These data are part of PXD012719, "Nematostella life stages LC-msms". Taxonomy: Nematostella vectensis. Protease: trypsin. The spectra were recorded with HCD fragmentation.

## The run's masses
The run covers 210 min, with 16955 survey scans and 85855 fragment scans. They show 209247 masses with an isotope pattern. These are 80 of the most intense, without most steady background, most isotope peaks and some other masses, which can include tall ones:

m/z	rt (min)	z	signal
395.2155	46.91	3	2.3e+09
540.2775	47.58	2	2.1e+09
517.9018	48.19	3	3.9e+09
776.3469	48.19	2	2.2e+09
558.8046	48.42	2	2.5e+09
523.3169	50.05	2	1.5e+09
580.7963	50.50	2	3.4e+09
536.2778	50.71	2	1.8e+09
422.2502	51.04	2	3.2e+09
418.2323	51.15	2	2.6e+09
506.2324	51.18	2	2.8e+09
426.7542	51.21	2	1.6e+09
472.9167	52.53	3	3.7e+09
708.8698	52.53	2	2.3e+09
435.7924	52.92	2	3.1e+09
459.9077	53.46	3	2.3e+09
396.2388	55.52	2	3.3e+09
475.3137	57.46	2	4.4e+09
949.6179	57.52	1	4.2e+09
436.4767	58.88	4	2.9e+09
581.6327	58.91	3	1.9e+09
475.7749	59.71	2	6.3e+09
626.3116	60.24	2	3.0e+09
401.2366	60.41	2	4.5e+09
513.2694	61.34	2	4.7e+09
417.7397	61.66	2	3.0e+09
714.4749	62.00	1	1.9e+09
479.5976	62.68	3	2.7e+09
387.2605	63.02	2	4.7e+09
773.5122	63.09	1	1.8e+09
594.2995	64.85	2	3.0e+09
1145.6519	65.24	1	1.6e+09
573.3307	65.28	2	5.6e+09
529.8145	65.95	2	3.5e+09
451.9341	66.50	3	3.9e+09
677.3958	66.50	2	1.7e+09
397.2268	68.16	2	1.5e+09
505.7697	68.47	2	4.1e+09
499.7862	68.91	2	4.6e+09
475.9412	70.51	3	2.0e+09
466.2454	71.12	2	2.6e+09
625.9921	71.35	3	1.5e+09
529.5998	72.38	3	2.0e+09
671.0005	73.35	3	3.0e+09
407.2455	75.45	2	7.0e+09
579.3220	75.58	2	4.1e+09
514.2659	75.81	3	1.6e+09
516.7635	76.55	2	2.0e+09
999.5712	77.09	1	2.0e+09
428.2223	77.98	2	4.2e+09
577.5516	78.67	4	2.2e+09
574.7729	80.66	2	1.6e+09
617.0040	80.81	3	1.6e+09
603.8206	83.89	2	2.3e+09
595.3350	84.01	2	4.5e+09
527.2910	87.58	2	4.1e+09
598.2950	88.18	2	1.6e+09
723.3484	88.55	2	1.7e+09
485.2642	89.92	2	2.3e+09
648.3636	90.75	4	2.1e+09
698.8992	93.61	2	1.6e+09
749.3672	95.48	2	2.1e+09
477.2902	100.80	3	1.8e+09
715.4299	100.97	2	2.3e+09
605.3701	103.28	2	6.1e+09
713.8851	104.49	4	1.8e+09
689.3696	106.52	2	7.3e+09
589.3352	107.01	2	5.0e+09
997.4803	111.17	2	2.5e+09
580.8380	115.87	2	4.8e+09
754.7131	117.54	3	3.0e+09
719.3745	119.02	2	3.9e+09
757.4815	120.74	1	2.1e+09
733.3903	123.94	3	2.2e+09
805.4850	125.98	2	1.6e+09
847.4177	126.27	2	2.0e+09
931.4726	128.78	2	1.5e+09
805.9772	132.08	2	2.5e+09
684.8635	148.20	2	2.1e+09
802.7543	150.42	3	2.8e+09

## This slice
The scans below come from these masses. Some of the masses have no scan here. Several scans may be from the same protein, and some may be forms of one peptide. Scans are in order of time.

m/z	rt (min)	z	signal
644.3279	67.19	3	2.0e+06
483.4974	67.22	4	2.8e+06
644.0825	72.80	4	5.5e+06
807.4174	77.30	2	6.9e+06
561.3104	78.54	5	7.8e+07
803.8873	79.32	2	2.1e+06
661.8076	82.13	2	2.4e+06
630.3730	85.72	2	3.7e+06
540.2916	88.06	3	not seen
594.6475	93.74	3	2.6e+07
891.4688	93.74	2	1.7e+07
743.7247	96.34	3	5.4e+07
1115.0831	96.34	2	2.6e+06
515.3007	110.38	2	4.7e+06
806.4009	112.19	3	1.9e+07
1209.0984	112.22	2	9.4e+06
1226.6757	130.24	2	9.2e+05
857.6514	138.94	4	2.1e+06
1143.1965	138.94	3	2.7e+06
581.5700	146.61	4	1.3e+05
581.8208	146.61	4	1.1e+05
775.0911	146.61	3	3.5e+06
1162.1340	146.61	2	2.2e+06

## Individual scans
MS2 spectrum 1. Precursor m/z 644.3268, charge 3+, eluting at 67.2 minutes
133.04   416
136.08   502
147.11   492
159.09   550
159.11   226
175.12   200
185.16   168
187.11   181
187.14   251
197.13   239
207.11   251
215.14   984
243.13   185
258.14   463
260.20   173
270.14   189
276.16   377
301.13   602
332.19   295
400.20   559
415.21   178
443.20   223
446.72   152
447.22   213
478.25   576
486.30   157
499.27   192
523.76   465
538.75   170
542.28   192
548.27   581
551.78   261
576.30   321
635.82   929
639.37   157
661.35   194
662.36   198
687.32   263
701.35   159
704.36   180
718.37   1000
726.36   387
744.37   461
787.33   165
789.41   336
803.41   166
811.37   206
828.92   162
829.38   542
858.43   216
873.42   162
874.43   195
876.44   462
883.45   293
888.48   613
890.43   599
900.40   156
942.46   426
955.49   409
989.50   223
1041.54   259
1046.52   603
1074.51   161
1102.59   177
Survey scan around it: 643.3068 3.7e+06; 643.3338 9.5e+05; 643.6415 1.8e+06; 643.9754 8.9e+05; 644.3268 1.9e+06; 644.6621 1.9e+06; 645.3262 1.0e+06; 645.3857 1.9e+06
Peptide call: SFAHVGTEIVWQGKDEK (prob. 0.99)
Identified fragments: 147.11: y1 | 159.09: immonium W | 207.11: a2 | 258.14: y2-H2O | 276.16: y2 | 415.21: a4 | 443.20: b4 | 542.28: b5 | 576.30: y5 | 687.32: y6-NH3 | 704.36: y6 | 811.37: b8-H2O | 829.38: b8 | 873.42: y7-NH3 | 890.43: y7 | 942.46: b9 | 989.50: y8 | 1041.54: b10 | 1102.59: y9
Another precursor seems to contribute: YHVVSGTFC[+57.0215]SAGLTDNAK [z=3] - 301.13: b2 | 332.19: y3 | 400.20: b3 | 447.22: y4 | 499.27: b4 | 548.27: y5 | 661.35: y6 | 718.37: y7 | 744.37: b7 | 789.41: y8 | 876.44: y9

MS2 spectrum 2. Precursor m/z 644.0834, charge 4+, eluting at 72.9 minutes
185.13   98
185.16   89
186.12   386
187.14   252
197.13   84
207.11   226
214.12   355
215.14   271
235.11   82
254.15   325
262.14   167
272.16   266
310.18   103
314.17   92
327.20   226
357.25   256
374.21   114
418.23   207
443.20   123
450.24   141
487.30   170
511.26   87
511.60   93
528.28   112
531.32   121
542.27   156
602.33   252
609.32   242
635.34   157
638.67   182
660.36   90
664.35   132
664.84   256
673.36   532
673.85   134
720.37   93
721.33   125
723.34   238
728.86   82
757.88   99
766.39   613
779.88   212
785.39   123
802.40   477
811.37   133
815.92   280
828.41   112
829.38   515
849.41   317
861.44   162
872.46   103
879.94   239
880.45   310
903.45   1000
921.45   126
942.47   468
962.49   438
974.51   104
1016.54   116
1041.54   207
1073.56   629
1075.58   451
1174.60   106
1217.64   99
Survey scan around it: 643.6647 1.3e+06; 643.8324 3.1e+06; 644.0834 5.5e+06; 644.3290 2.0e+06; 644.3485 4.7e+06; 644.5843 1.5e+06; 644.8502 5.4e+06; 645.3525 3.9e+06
Peptide call: SFAHVGTEIVWQGKDEKEIGVDK picked at isotope +1 (prob. 0.99)
Identified fragments: 207.11: a2 | 235.11: b2 | 262.14: y2 | 418.23: y4 | 443.20: b4 | 450.24: y8-H2O++ | 511.26: y13+++ | 511.60: y13+++ isotope | 528.28: internal-EIVW | 531.32: y5 | 542.27: b5 | 609.32: y11++ | 660.36: y6 | 664.35: y12-H2O++ | 664.84: y12-NH3++ | 757.88: y13-NH3++ | 766.39: y13++ | 811.37: b8-H2O | 815.92: y14++ | 828.41: b15++ | 829.38: b8 | 872.46: y15++ | 942.47: b9 | 1041.54: b10 | 1217.64: y11

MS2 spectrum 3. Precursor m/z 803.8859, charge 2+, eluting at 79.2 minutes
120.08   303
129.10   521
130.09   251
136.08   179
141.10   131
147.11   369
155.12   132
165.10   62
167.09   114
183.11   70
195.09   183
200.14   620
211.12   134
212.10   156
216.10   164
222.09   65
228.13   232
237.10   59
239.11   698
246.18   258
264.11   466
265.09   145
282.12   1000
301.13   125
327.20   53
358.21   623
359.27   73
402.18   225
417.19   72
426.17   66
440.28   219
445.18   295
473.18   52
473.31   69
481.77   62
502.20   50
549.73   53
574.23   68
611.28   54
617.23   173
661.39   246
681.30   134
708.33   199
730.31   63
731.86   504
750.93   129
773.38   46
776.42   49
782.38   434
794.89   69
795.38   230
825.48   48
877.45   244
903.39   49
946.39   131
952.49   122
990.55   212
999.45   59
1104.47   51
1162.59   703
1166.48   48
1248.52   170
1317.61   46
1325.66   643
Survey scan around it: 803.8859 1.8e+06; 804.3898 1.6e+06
Peptide call: [+43.0058]-THYGDLTDSTNLVK (prob. 0.85)
Identified fragments: 129.10: y1-H2O | 130.09: y1-NH3 | 136.08: immonium Y | 147.11: y1 | 200.14: internal-NL-CO | 216.10: internal-TN | 228.13: internal-NL | 246.18: y2 | 264.11: b2-H2O | 282.12: b2 | 301.13: internal-HY | 327.20: internal-NLV | 359.27: y3 | 417.19: a3 | 445.18: b3 | 473.18: internal-HYGD | 473.31: y4 | 502.20: b4 | 617.23: b5 | 661.39: y6 | 681.30: b12++ | 730.31: b6 | 731.86: y13++ | 776.42: y7 | 794.89: p-H2O++ | 795.38: p-NH3++ | 877.45: y8 | 946.39: b8 | 990.55: y9 | 1162.59: y11 | 1248.52: b11 | 1325.66: y12

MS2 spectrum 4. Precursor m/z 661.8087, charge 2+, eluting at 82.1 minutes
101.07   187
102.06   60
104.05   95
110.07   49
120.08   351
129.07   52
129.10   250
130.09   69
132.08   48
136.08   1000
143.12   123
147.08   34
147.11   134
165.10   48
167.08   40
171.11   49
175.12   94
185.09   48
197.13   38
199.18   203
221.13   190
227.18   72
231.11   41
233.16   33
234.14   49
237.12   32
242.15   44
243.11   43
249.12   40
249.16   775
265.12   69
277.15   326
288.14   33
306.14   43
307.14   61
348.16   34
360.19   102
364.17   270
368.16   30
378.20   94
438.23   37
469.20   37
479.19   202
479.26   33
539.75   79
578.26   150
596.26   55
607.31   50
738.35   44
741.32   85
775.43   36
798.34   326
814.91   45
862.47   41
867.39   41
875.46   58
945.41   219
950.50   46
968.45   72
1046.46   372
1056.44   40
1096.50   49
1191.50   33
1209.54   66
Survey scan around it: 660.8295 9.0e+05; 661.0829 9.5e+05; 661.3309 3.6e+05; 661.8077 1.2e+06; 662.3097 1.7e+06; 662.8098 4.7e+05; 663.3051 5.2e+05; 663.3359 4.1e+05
Peptide call: IYTFGYVDGC[+57.0215]K (prob. 0.99)
Identified fragments: 120.08: immonium F | 129.10: y1-H2O | 130.09: y1-NH3 | 136.08: immonium Y | 147.11: y1 | 221.13: internal-TF-CO | 231.11: internal-TF-H2O | 237.12: internal-YT-CO | 249.12: internal-TF | 249.16: a2 | 265.12: internal-YT | 277.15: b2 | 288.14: internal-TFG-H2O | 306.14: internal-TFG | 307.14: y2 | 360.19: b3-H2O | 364.17: y3 | 368.16: internal-FGY | 378.20: b3 | 469.20: internal-YTFG | 479.19: y4 | 578.26: y5 | 596.26: y10-H2O++ | 741.32: y6 | 798.34: y7 | 945.41: y8 | 1046.46: y9 | 1191.50: y10-H2O

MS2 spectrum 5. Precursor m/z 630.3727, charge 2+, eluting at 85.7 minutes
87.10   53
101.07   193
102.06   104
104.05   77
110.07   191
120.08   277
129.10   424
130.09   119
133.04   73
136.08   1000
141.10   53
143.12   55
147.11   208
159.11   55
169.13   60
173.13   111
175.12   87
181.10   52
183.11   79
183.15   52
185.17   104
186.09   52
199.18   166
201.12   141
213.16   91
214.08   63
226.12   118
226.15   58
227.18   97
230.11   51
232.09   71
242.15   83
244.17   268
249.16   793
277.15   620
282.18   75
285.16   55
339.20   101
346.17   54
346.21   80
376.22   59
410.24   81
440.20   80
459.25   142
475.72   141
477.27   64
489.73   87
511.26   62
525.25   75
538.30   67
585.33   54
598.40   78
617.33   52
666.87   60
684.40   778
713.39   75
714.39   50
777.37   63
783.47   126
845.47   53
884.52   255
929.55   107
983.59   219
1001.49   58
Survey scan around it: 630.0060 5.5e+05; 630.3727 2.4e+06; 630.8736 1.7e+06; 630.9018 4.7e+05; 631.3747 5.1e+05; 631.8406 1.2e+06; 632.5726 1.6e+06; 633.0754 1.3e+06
Peptide call: YLVTVPQLAQK (prob. 0.99)
Identified fragments: 101.07: immonium Q | 129.10: y1-H2O | 130.09: y1-NH3 | 136.08: immonium Y | 147.11: y1 | 173.13: internal-VT-CO | 183.11: internal-VT-H2O | 185.17: internal-LV-CO | 201.12: internal-VT | 213.16: internal-LV | 226.12: internal-PQ | 242.15: internal-QL | 249.16: a2 | 277.15: b2 | 339.20: internal-PQL | 346.21: y3 | 376.22: b3 | 410.24: internal-PQLA | 477.27: b4 | 538.30: internal-PQLAQ | 684.40: y6 | 783.47: y7 | 884.52: y8 | 983.59: y9

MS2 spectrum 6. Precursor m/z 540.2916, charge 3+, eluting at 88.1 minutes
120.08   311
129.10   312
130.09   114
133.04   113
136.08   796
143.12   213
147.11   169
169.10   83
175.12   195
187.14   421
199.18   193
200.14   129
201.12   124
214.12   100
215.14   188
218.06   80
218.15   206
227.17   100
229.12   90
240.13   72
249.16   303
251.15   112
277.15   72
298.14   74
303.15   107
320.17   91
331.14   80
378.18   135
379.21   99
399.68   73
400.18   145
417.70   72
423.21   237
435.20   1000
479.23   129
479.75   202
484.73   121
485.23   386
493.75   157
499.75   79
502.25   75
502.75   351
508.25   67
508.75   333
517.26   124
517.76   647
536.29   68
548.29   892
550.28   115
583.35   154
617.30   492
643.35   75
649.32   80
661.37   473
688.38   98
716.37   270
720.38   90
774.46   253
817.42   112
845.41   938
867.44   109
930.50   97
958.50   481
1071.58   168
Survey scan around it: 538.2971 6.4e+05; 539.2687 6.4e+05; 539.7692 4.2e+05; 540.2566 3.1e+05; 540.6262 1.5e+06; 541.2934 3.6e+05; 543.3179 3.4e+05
Peptide call: YRPAEVELLLGC[+57.0215]AK (prob. 0.99)
Identified fragments: 129.10: y1-H2O | 130.09: y1-NH3 | 133.04: immonium C(cam) | 136.08: immonium Y | 147.11: y1 | 169.10: internal-PA | 199.18: internal-LL-CO | 200.14: y2-H2O | 201.12: y2-NH3 | 218.06: internal-GC[+57.0215] | 218.15: y2 | 227.17: internal-LL | 229.12: internal-EV | 298.14: internal-PAE | 303.15: b2-NH3 | 320.17: b2 | 331.14: internal-LGC[+57.0215] | 378.18: y3 | 423.21: b7++ | 435.20: y4 | 479.75: b8++ | 536.29: b9++ | 548.29: y5 | 617.30: b5 | 661.37: y6 | 688.38: a6 | 716.37: b6 | 774.46: y7 | 817.42: a7 | 845.41: b7 | 930.50: a8 | 958.50: b8 | 1071.58: b9

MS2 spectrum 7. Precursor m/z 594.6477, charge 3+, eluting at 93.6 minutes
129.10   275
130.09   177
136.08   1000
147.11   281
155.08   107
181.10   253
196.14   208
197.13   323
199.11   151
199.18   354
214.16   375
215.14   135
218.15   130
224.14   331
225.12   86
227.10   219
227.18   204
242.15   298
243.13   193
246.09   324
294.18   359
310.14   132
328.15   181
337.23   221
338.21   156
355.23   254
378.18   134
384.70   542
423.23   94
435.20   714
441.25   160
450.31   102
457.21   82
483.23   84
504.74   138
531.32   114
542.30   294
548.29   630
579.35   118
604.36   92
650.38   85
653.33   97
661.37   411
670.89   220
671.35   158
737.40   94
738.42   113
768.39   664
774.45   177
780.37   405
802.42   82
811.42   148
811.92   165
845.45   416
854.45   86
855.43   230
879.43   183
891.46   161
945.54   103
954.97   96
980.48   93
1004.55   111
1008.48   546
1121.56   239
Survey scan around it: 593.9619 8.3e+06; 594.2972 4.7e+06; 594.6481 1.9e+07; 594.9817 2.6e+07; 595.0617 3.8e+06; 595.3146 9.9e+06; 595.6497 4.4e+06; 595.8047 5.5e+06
Compared with scan 6, this peptide measures about 163.07 Da heavier. The peaks in common include that scan's y1, y2, y3, y4, y5, y6 and y7. Moved by the same mass, divided by the ion's charge: scan 6's b2 to 483.23 (b3 here), b5 to 780.37 (b6 here), b6 to 879.43 (b7 here), b7 to 1008.48 (b8 here), b7++ to 504.74 (b8++ here).
Peptide call: YYRPAEVELLLGC[+57.0215]AK (prob. 0.99)
Identified fragments: 129.10: y1-H2O | 130.09: y1-NH3 | 136.08: immonium Y | 147.11: y1 | 218.15: y2 | 378.18: y3 | 435.20: y4 | 483.23: b3 | 504.74: b8++ | 548.29: y5 | 661.37: y6 | 774.45: y7 | 780.37: b6 | 879.43: b7 | 891.46: p++ | 980.48: a8 | 1008.48: b8 | 1121.56: b9

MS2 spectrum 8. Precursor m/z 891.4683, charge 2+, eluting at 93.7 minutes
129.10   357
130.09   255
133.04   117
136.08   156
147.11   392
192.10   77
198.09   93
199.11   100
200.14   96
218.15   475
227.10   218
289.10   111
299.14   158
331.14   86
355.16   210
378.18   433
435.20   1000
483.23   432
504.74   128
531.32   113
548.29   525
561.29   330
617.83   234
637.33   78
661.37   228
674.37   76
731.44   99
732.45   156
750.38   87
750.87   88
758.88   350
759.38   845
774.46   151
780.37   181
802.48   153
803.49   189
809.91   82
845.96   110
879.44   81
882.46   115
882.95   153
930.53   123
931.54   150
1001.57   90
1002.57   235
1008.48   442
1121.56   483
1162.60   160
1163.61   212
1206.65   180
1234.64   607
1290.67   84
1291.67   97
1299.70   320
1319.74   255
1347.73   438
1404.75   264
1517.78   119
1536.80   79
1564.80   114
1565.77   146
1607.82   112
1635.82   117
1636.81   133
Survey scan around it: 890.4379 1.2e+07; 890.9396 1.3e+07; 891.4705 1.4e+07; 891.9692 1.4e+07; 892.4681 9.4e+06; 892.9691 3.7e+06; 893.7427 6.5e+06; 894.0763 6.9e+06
The same neutral mass as scan 7, in a different charge state and at about the same time. Shared peaks include scan 7's b9, y1, y2, y3, y4, y5, y6 and y7.
Peptide call: YYRPAEVELLLGC[+57.0215]AK (prob. 0.99)
Identified fragments: 129.10: y1-H2O | 130.09: y1-NH3 | 133.04: immonium C(cam) | 136.08: immonium Y | 147.11: y1 | 200.14: y2-H2O | 218.15: y2 | 289.10: internal-GC[+57.0215]A | 299.14: a2 | 331.14: internal-LGC[+57.0215] | 378.18: y3 | 435.20: y4 | 483.23: b3 | 504.74: b8++ | 548.29: y5 | 561.29: b9++ | 617.83: b10++ | 661.37: y6 | 674.37: b11++ | 774.46: y7 | 780.37: b6 | 879.44: b7 | 882.46: p-H2O++ | 882.95: p-NH3++ | 1002.57: y9 | 1008.48: b8 | 1121.56: b9 | 1206.65: a10 | 1234.64: b10 | 1299.70: y12 | 1319.74: a11 | 1347.73: b11 | 1404.75: b12 | 1536.80: a13 | 1564.80: b13 | 1607.82: a14 | 1635.82: b14
Another precursor seems to contribute: YTPEQC[+57.0215]AQATVTALAR [z=2] - 531.32: y5 | 731.44: y7 | 802.48: y8 | 930.53: y9 | 1001.57: y10

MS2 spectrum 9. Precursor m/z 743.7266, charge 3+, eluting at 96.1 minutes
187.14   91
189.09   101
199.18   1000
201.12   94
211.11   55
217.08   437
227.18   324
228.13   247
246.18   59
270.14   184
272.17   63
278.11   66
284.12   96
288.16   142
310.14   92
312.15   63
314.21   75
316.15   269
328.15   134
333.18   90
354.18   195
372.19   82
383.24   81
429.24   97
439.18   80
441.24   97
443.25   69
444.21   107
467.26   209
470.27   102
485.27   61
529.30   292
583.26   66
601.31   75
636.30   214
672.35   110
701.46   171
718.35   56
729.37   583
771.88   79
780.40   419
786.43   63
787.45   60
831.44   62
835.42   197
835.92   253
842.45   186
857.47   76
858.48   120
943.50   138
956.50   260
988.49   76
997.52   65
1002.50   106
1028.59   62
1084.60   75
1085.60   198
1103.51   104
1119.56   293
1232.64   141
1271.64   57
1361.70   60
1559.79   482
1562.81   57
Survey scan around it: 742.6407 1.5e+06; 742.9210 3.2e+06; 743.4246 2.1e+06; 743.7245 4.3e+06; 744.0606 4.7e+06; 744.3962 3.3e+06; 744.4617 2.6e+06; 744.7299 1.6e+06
Peptide call: IISEVQPTEIYNLGAMSHVK (prob. 0.99)
Identified fragments: 189.09: internal-SE-CO | 199.18: a2 | 201.12: internal-IS | 217.08: internal-SE | 227.18: b2 | 228.13: internal-VQ | 246.18: y2 | 278.11: internal-YN | 310.14: internal-PTE-H2O | 314.21: b3 | 316.15: internal-SEV | 328.15: internal-PTE | 383.24: y3 | 429.24: internal-ISEV | 441.24: internal-PTEI | 443.25: b4 | 444.21: internal-SEVQ | 470.27: y4 | 601.31: y5 | 672.35: y6 | 729.37: y7 | 771.88: y14-NH3++ | 780.40: y14++ | 835.42: y15-H2O++ | 835.92: y15-NH3++ | 842.45: y8 | 956.50: y9 | 997.52: b9 | 1119.56: y10 | 1232.64: y11 | 1559.79: y14

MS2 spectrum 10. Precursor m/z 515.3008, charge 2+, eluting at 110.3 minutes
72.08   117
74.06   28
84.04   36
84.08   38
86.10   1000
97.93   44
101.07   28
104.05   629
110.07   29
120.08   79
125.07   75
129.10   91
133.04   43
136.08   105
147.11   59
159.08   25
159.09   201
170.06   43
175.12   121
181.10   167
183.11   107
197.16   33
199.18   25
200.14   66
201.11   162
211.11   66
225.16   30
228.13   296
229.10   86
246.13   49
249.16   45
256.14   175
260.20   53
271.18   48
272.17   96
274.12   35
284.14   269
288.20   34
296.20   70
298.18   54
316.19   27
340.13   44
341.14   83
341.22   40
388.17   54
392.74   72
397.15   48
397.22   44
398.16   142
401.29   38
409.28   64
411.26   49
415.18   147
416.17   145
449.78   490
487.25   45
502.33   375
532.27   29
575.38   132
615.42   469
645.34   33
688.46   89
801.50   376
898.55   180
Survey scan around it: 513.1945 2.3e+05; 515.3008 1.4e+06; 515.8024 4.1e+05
Peptide call: MPWITILR (prob. 0.99)
Identified fragments: 74.06: immonium T | 86.10: immonium L/I | 104.05: immonium M | 159.09: immonium W | 175.12: y1 | 201.11: a2 | 229.10: b2 | 256.14: internal-PW-CO | 271.18: y2-NH3 | 284.14: internal-PW | 288.20: y2 | 392.74: y6-NH3++ | 397.22: internal-PWI | 401.29: y3 | 415.18: b3 | 449.78: y7++ | 502.33: y4 | 615.42: y5 | 801.50: y6 | 898.55: y7

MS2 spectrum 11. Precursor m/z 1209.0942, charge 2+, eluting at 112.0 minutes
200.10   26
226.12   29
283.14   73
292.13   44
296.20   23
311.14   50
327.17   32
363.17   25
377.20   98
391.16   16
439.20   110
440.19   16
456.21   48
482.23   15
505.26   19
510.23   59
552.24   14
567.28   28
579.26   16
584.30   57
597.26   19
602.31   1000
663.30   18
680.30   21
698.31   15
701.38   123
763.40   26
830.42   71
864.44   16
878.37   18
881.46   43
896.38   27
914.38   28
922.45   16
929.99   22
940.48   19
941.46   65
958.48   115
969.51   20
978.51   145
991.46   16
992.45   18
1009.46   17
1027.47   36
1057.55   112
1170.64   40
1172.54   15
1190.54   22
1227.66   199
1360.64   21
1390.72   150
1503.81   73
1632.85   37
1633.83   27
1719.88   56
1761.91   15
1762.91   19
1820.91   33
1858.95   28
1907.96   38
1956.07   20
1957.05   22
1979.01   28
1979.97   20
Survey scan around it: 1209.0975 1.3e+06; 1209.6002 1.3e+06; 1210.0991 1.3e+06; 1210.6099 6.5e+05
Peptide call: FYQASTSELYGLVQEVPQTEK (prob. 0.99)
Identified fragments: 200.10: internal-QA | 226.12: internal-PQ | 283.14: a2 | 292.13: internal-YQ | 311.14: b2 | 327.17: internal-PQT | 363.17: internal-YQA | 377.20: y3 | 439.20: b3 | 456.21: internal-PQTE | 505.26: y4 | 510.23: b4 | 579.26: b5-H2O | 584.30: y5-H2O | 597.26: b5 | 602.31: y5 | 680.30: b6-H2O | 698.31: b6 | 701.38: y6 | 830.42: y7 | 896.38: b8-H2O | 940.48: y8-H2O | 941.46: y8-NH3 | 958.48: y8 | 1009.46: b9-H2O | 1027.47: b9 | 1057.55: y9 | 1170.64: y10 | 1190.54: b10 | 1227.66: y11 | 1360.64: b12 | 1390.72: y12 | 1503.81: y13 | 1632.85: y14 | 1719.88: y15 | 1907.96: y17 | 1979.01: y18

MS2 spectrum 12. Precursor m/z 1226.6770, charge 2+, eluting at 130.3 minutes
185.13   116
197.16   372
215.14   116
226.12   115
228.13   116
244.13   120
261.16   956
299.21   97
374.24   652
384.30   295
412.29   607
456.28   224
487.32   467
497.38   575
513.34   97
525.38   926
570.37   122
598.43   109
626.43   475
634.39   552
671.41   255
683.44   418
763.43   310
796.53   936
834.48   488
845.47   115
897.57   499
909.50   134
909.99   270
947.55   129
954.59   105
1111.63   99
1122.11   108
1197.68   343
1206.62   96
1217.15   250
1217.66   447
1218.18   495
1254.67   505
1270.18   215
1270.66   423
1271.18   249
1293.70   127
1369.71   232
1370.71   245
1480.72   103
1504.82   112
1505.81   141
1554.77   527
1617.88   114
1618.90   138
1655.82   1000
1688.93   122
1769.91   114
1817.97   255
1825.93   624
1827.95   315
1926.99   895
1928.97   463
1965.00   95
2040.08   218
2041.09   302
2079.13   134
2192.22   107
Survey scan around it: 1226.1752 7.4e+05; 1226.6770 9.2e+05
Peptide call: KVALITGITGQDGSYLAEFLLNK picked at isotope +1 (prob. 0.99)
Identified fragments: 185.13: internal-AL | 215.14: internal-IT | 228.13: internal-LN | 244.13: y2-NH3 | 261.16: y2 | 299.21: b3 | 374.24: y3 | 384.30: a4 | 412.29: b4 | 487.32: y4 | 497.38: a5 | 525.38: b5 | 598.43: a6 | 626.43: b6 | 634.39: y5 | 683.44: b7 | 763.43: y6 | 796.53: b8 | 834.48: y7 | 897.57: b9 | 909.50: b18++ | 947.55: y8 | 954.59: b10 | 1197.68: b12 | 1217.15: p-H2O++ | 1217.66: p-NH3++ | 1254.67: y11 | 1369.71: y12 | 1370.71: y12 isotope | 1480.72: y13-NH3 | 1504.82: b15 | 1505.81: b15 isotope | 1554.77: y14 | 1617.88: b16 | 1655.82: y15 | 1688.93: b17 | 1817.97: b18 | 1825.93: y17 | 1926.99: y18 | 1965.00: b19 | 2040.08: y19 | 2041.09: y19 isotope

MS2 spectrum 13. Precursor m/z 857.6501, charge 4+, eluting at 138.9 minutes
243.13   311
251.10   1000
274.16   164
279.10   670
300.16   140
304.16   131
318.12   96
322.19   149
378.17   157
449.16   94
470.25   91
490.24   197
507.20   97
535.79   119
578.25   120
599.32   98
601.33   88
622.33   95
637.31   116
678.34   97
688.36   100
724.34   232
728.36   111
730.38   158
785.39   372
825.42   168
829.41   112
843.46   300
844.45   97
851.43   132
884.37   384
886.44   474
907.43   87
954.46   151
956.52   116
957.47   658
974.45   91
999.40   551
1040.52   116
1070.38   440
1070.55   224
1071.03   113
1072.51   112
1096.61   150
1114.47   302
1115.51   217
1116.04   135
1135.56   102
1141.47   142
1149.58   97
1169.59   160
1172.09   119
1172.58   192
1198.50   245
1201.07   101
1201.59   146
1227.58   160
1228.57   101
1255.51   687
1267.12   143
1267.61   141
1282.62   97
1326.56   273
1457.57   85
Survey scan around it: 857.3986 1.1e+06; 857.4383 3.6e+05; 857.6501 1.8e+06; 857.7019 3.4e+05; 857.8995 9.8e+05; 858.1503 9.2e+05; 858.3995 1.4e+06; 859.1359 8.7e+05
Peptide call: DYVEAMWMMLQQDKPEDFVIATGETHSVR picked at isotope +1 (prob. 0.75); else DYVEAMWMMLQ[+0.9840]QDKPEDFVIATGETHSVR (prob. 0.10); else DYVEAMWMMLQQ[+0.9840]DKPEDFVIATGETHSVR (prob. 0.05)
Identified fragments (best match): 251.10: a2 | 279.10: b2 | 300.16: internal-VEA | 378.17: b3 | 449.16: internal-MWM | 507.20: b4 | 535.79: y10++ | 578.25: b5 | 599.32: y5 | 728.36: y6 | 785.39: y7 | 829.41: y15++ | 886.44: y8 | 957.47: y9 | 1070.55: y10 | 1135.56: y20++

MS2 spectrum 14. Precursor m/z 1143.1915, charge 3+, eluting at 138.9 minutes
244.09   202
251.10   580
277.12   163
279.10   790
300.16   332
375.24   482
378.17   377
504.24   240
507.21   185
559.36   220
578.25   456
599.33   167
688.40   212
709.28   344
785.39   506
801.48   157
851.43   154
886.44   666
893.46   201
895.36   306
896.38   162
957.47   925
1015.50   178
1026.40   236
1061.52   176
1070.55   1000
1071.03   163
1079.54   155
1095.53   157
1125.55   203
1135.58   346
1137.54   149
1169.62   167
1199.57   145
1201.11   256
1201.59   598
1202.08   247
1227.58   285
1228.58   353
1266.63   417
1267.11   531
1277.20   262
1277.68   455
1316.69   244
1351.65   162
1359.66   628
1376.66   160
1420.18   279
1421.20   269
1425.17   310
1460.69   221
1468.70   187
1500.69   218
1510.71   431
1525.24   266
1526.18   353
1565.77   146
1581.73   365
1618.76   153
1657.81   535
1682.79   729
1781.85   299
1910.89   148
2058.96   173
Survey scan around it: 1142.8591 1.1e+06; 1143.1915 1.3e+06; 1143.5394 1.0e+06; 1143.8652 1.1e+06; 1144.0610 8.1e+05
Peptide call: DYVEAMWMMLQQDKPEDFVIATGETHSVR picked at isotope +1 (prob. 0.90)
Identified fragments: 244.09: internal-QD | 251.10: a2 | 279.10: b2 | 300.16: internal-VEA | 378.17: b3 | 507.21: b4 | 578.25: b5 | 599.33: y5 | 709.28: b6 | 785.39: y7 | 886.44: y8 | 893.46: y16++ | 895.36: b7 | 957.47: y9 | 1026.40: b8 | 1070.55: y10 | 1135.58: y20++ | 1169.62: y11 | 1201.11: y21++ | 1266.63: y22++ | 1316.69: y12 | 1359.66: y23++ | 1425.17: y24++ | 1460.69: y25++ | 1657.81: y15

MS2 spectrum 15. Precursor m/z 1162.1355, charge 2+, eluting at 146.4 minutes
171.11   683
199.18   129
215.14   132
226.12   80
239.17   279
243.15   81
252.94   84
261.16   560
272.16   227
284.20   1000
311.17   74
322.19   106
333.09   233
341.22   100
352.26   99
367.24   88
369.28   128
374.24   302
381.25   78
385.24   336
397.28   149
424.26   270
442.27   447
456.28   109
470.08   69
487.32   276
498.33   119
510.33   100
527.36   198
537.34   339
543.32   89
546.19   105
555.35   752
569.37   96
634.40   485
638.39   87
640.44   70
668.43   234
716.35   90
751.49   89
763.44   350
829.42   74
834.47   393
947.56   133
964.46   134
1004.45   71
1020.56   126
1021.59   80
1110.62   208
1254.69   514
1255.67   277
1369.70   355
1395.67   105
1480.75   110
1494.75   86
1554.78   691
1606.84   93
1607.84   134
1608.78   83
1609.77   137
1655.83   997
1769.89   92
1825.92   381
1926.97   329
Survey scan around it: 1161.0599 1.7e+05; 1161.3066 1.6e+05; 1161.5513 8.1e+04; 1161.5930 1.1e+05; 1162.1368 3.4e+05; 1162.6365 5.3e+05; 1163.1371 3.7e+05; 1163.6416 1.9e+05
Peptide call: VALITGITGQDGSYLAEFLLNK (prob. 0.99)
Identified fragments: 171.11: b2 | 215.14: internal-IT | 243.15: y2-H2O | 261.16: y2 | 272.16: internal-ITG | 284.20: b3 | 341.22: internal-LLN | 369.28: a4 | 374.24: y3 | 385.24: internal-LITG | 397.28: b4 | 487.32: y4 | 498.33: b5 | 537.34: b6-H2O | 555.35: b6 | 640.44: a7 | 668.43: b7 | 763.44: y6 | 834.47: y7 | 947.56: y8 | 1110.62: y9 | 1369.70: y12 | 1554.78: y14 | 1655.83: y15 | 1926.97: y18

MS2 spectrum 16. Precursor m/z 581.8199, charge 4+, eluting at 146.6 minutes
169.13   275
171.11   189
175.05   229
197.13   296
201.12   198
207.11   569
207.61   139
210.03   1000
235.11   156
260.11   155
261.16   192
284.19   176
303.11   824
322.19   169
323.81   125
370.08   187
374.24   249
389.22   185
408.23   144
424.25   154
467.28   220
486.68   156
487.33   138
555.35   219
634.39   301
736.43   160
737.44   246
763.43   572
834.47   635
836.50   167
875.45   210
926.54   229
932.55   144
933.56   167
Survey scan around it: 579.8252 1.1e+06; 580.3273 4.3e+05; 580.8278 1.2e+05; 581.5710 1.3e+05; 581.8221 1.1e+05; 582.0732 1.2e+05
Peptide call: VALITGITGQDGSYLAEFLLNK picked at isotope +1 (prob. 0.90)
Identified fragments: 171.11: b2 | 261.16: y2 | 284.19: b3 | 374.24: y3 | 487.33: y4 | 555.35: b6 | 634.39: y5 | 763.43: y6 | 834.47: y7

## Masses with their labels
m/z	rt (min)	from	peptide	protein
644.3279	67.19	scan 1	SFAHVGTEIVWQGKDEK	GDP-mannose 4,6-dehydratase (A7T0R9)
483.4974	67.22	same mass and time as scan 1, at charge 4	SFAHVGTEIVWQGKDEK	GDP-mannose 4,6-dehydratase (A7T0R9)
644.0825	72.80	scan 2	SFAHVGTEIVWQGKDEKEIGVDK picked at isotope +1	GDP-mannose 4,6-dehydratase (A7T0R9)
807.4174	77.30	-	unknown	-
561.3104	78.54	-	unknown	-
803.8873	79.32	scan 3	[+43.0058]-THYGDLTDSTNLVK	GDP-mannose 4,6-dehydratase (A7T0R9)
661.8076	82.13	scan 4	IYTFGYVDGC[+57.0215]K	Luciferin 4-monooxygenase (A7RP51)
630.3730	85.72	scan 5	YLVTVPQLAQK	Luciferin 4-monooxygenase (A7RP51)
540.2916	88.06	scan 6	YRPAEVELLLGC[+57.0215]AK	GDP-mannose 4,6-dehydratase (A7T0R9)
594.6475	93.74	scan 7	YYRPAEVELLLGC[+57.0215]AK	GDP-mannose 4,6-dehydratase (A7T0R9)
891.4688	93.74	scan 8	YYRPAEVELLLGC[+57.0215]AK	GDP-mannose 4,6-dehydratase (A7T0R9)
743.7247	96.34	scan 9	IISEVQPTEIYNLGAMSHVK	GDP-mannose 4,6-dehydratase (A7T0R9)
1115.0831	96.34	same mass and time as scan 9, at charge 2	IISEVQPTEIYNLGAMSHVK	GDP-mannose 4,6-dehydratase (A7T0R9)
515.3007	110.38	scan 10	MPWITILR	Luciferin 4-monooxygenase (A7RP51)
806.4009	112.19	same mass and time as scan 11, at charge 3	FYQASTSELYGLVQEVPQTEK	GDP-mannose 4,6-dehydratase (A7T0R9)
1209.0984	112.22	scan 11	FYQASTSELYGLVQEVPQTEK	GDP-mannose 4,6-dehydratase (A7T0R9)
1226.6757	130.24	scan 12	KVALITGITGQDGSYLAEFLLNK picked at isotope +1	GDP-mannose 4,6-dehydratase (A7T0R9)
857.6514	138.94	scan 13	DYVEAMWMMLQQDKPEDFVIATGETHSVR picked at isotope +1 (uncertain)	GDP-mannose 4,6-dehydratase (A7T0R9)
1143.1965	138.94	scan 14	DYVEAMWMMLQQDKPEDFVIATGETHSVR picked at isotope +1	GDP-mannose 4,6-dehydratase (A7T0R9)
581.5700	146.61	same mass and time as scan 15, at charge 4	VALITGITGQDGSYLAEFLLNK	GDP-mannose 4,6-dehydratase (A7T0R9)
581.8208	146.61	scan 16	VALITGITGQDGSYLAEFLLNK picked at isotope +1	GDP-mannose 4,6-dehydratase (A7T0R9)
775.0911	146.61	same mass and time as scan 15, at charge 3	VALITGITGQDGSYLAEFLLNK	GDP-mannose 4,6-dehydratase (A7T0R9)
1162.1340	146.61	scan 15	VALITGITGQDGSYLAEFLLNK	GDP-mannose 4,6-dehydratase (A7T0R9)

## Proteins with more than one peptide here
- Scans 1, 2, 3, 6, 7, 8, 9, 11, 12, 13, 14, 15 and 16: 10 peptides of GDP-mannose 4,6-dehydratase (NEMVEDRAFT_v1g248392, A7T0R9). These scans cover residues 10-32, 68-101, 136-156, 240-268, 274-296 and 309-323 of its 358 residues.
- Scans 4, 5 and 10: 3 peptides of Luciferin 4-monooxygenase (NEMVEDRAFT_v1g234286, A7RP51). These scans cover residues 120-130, 143-153 and 317-324 of its 534 residues.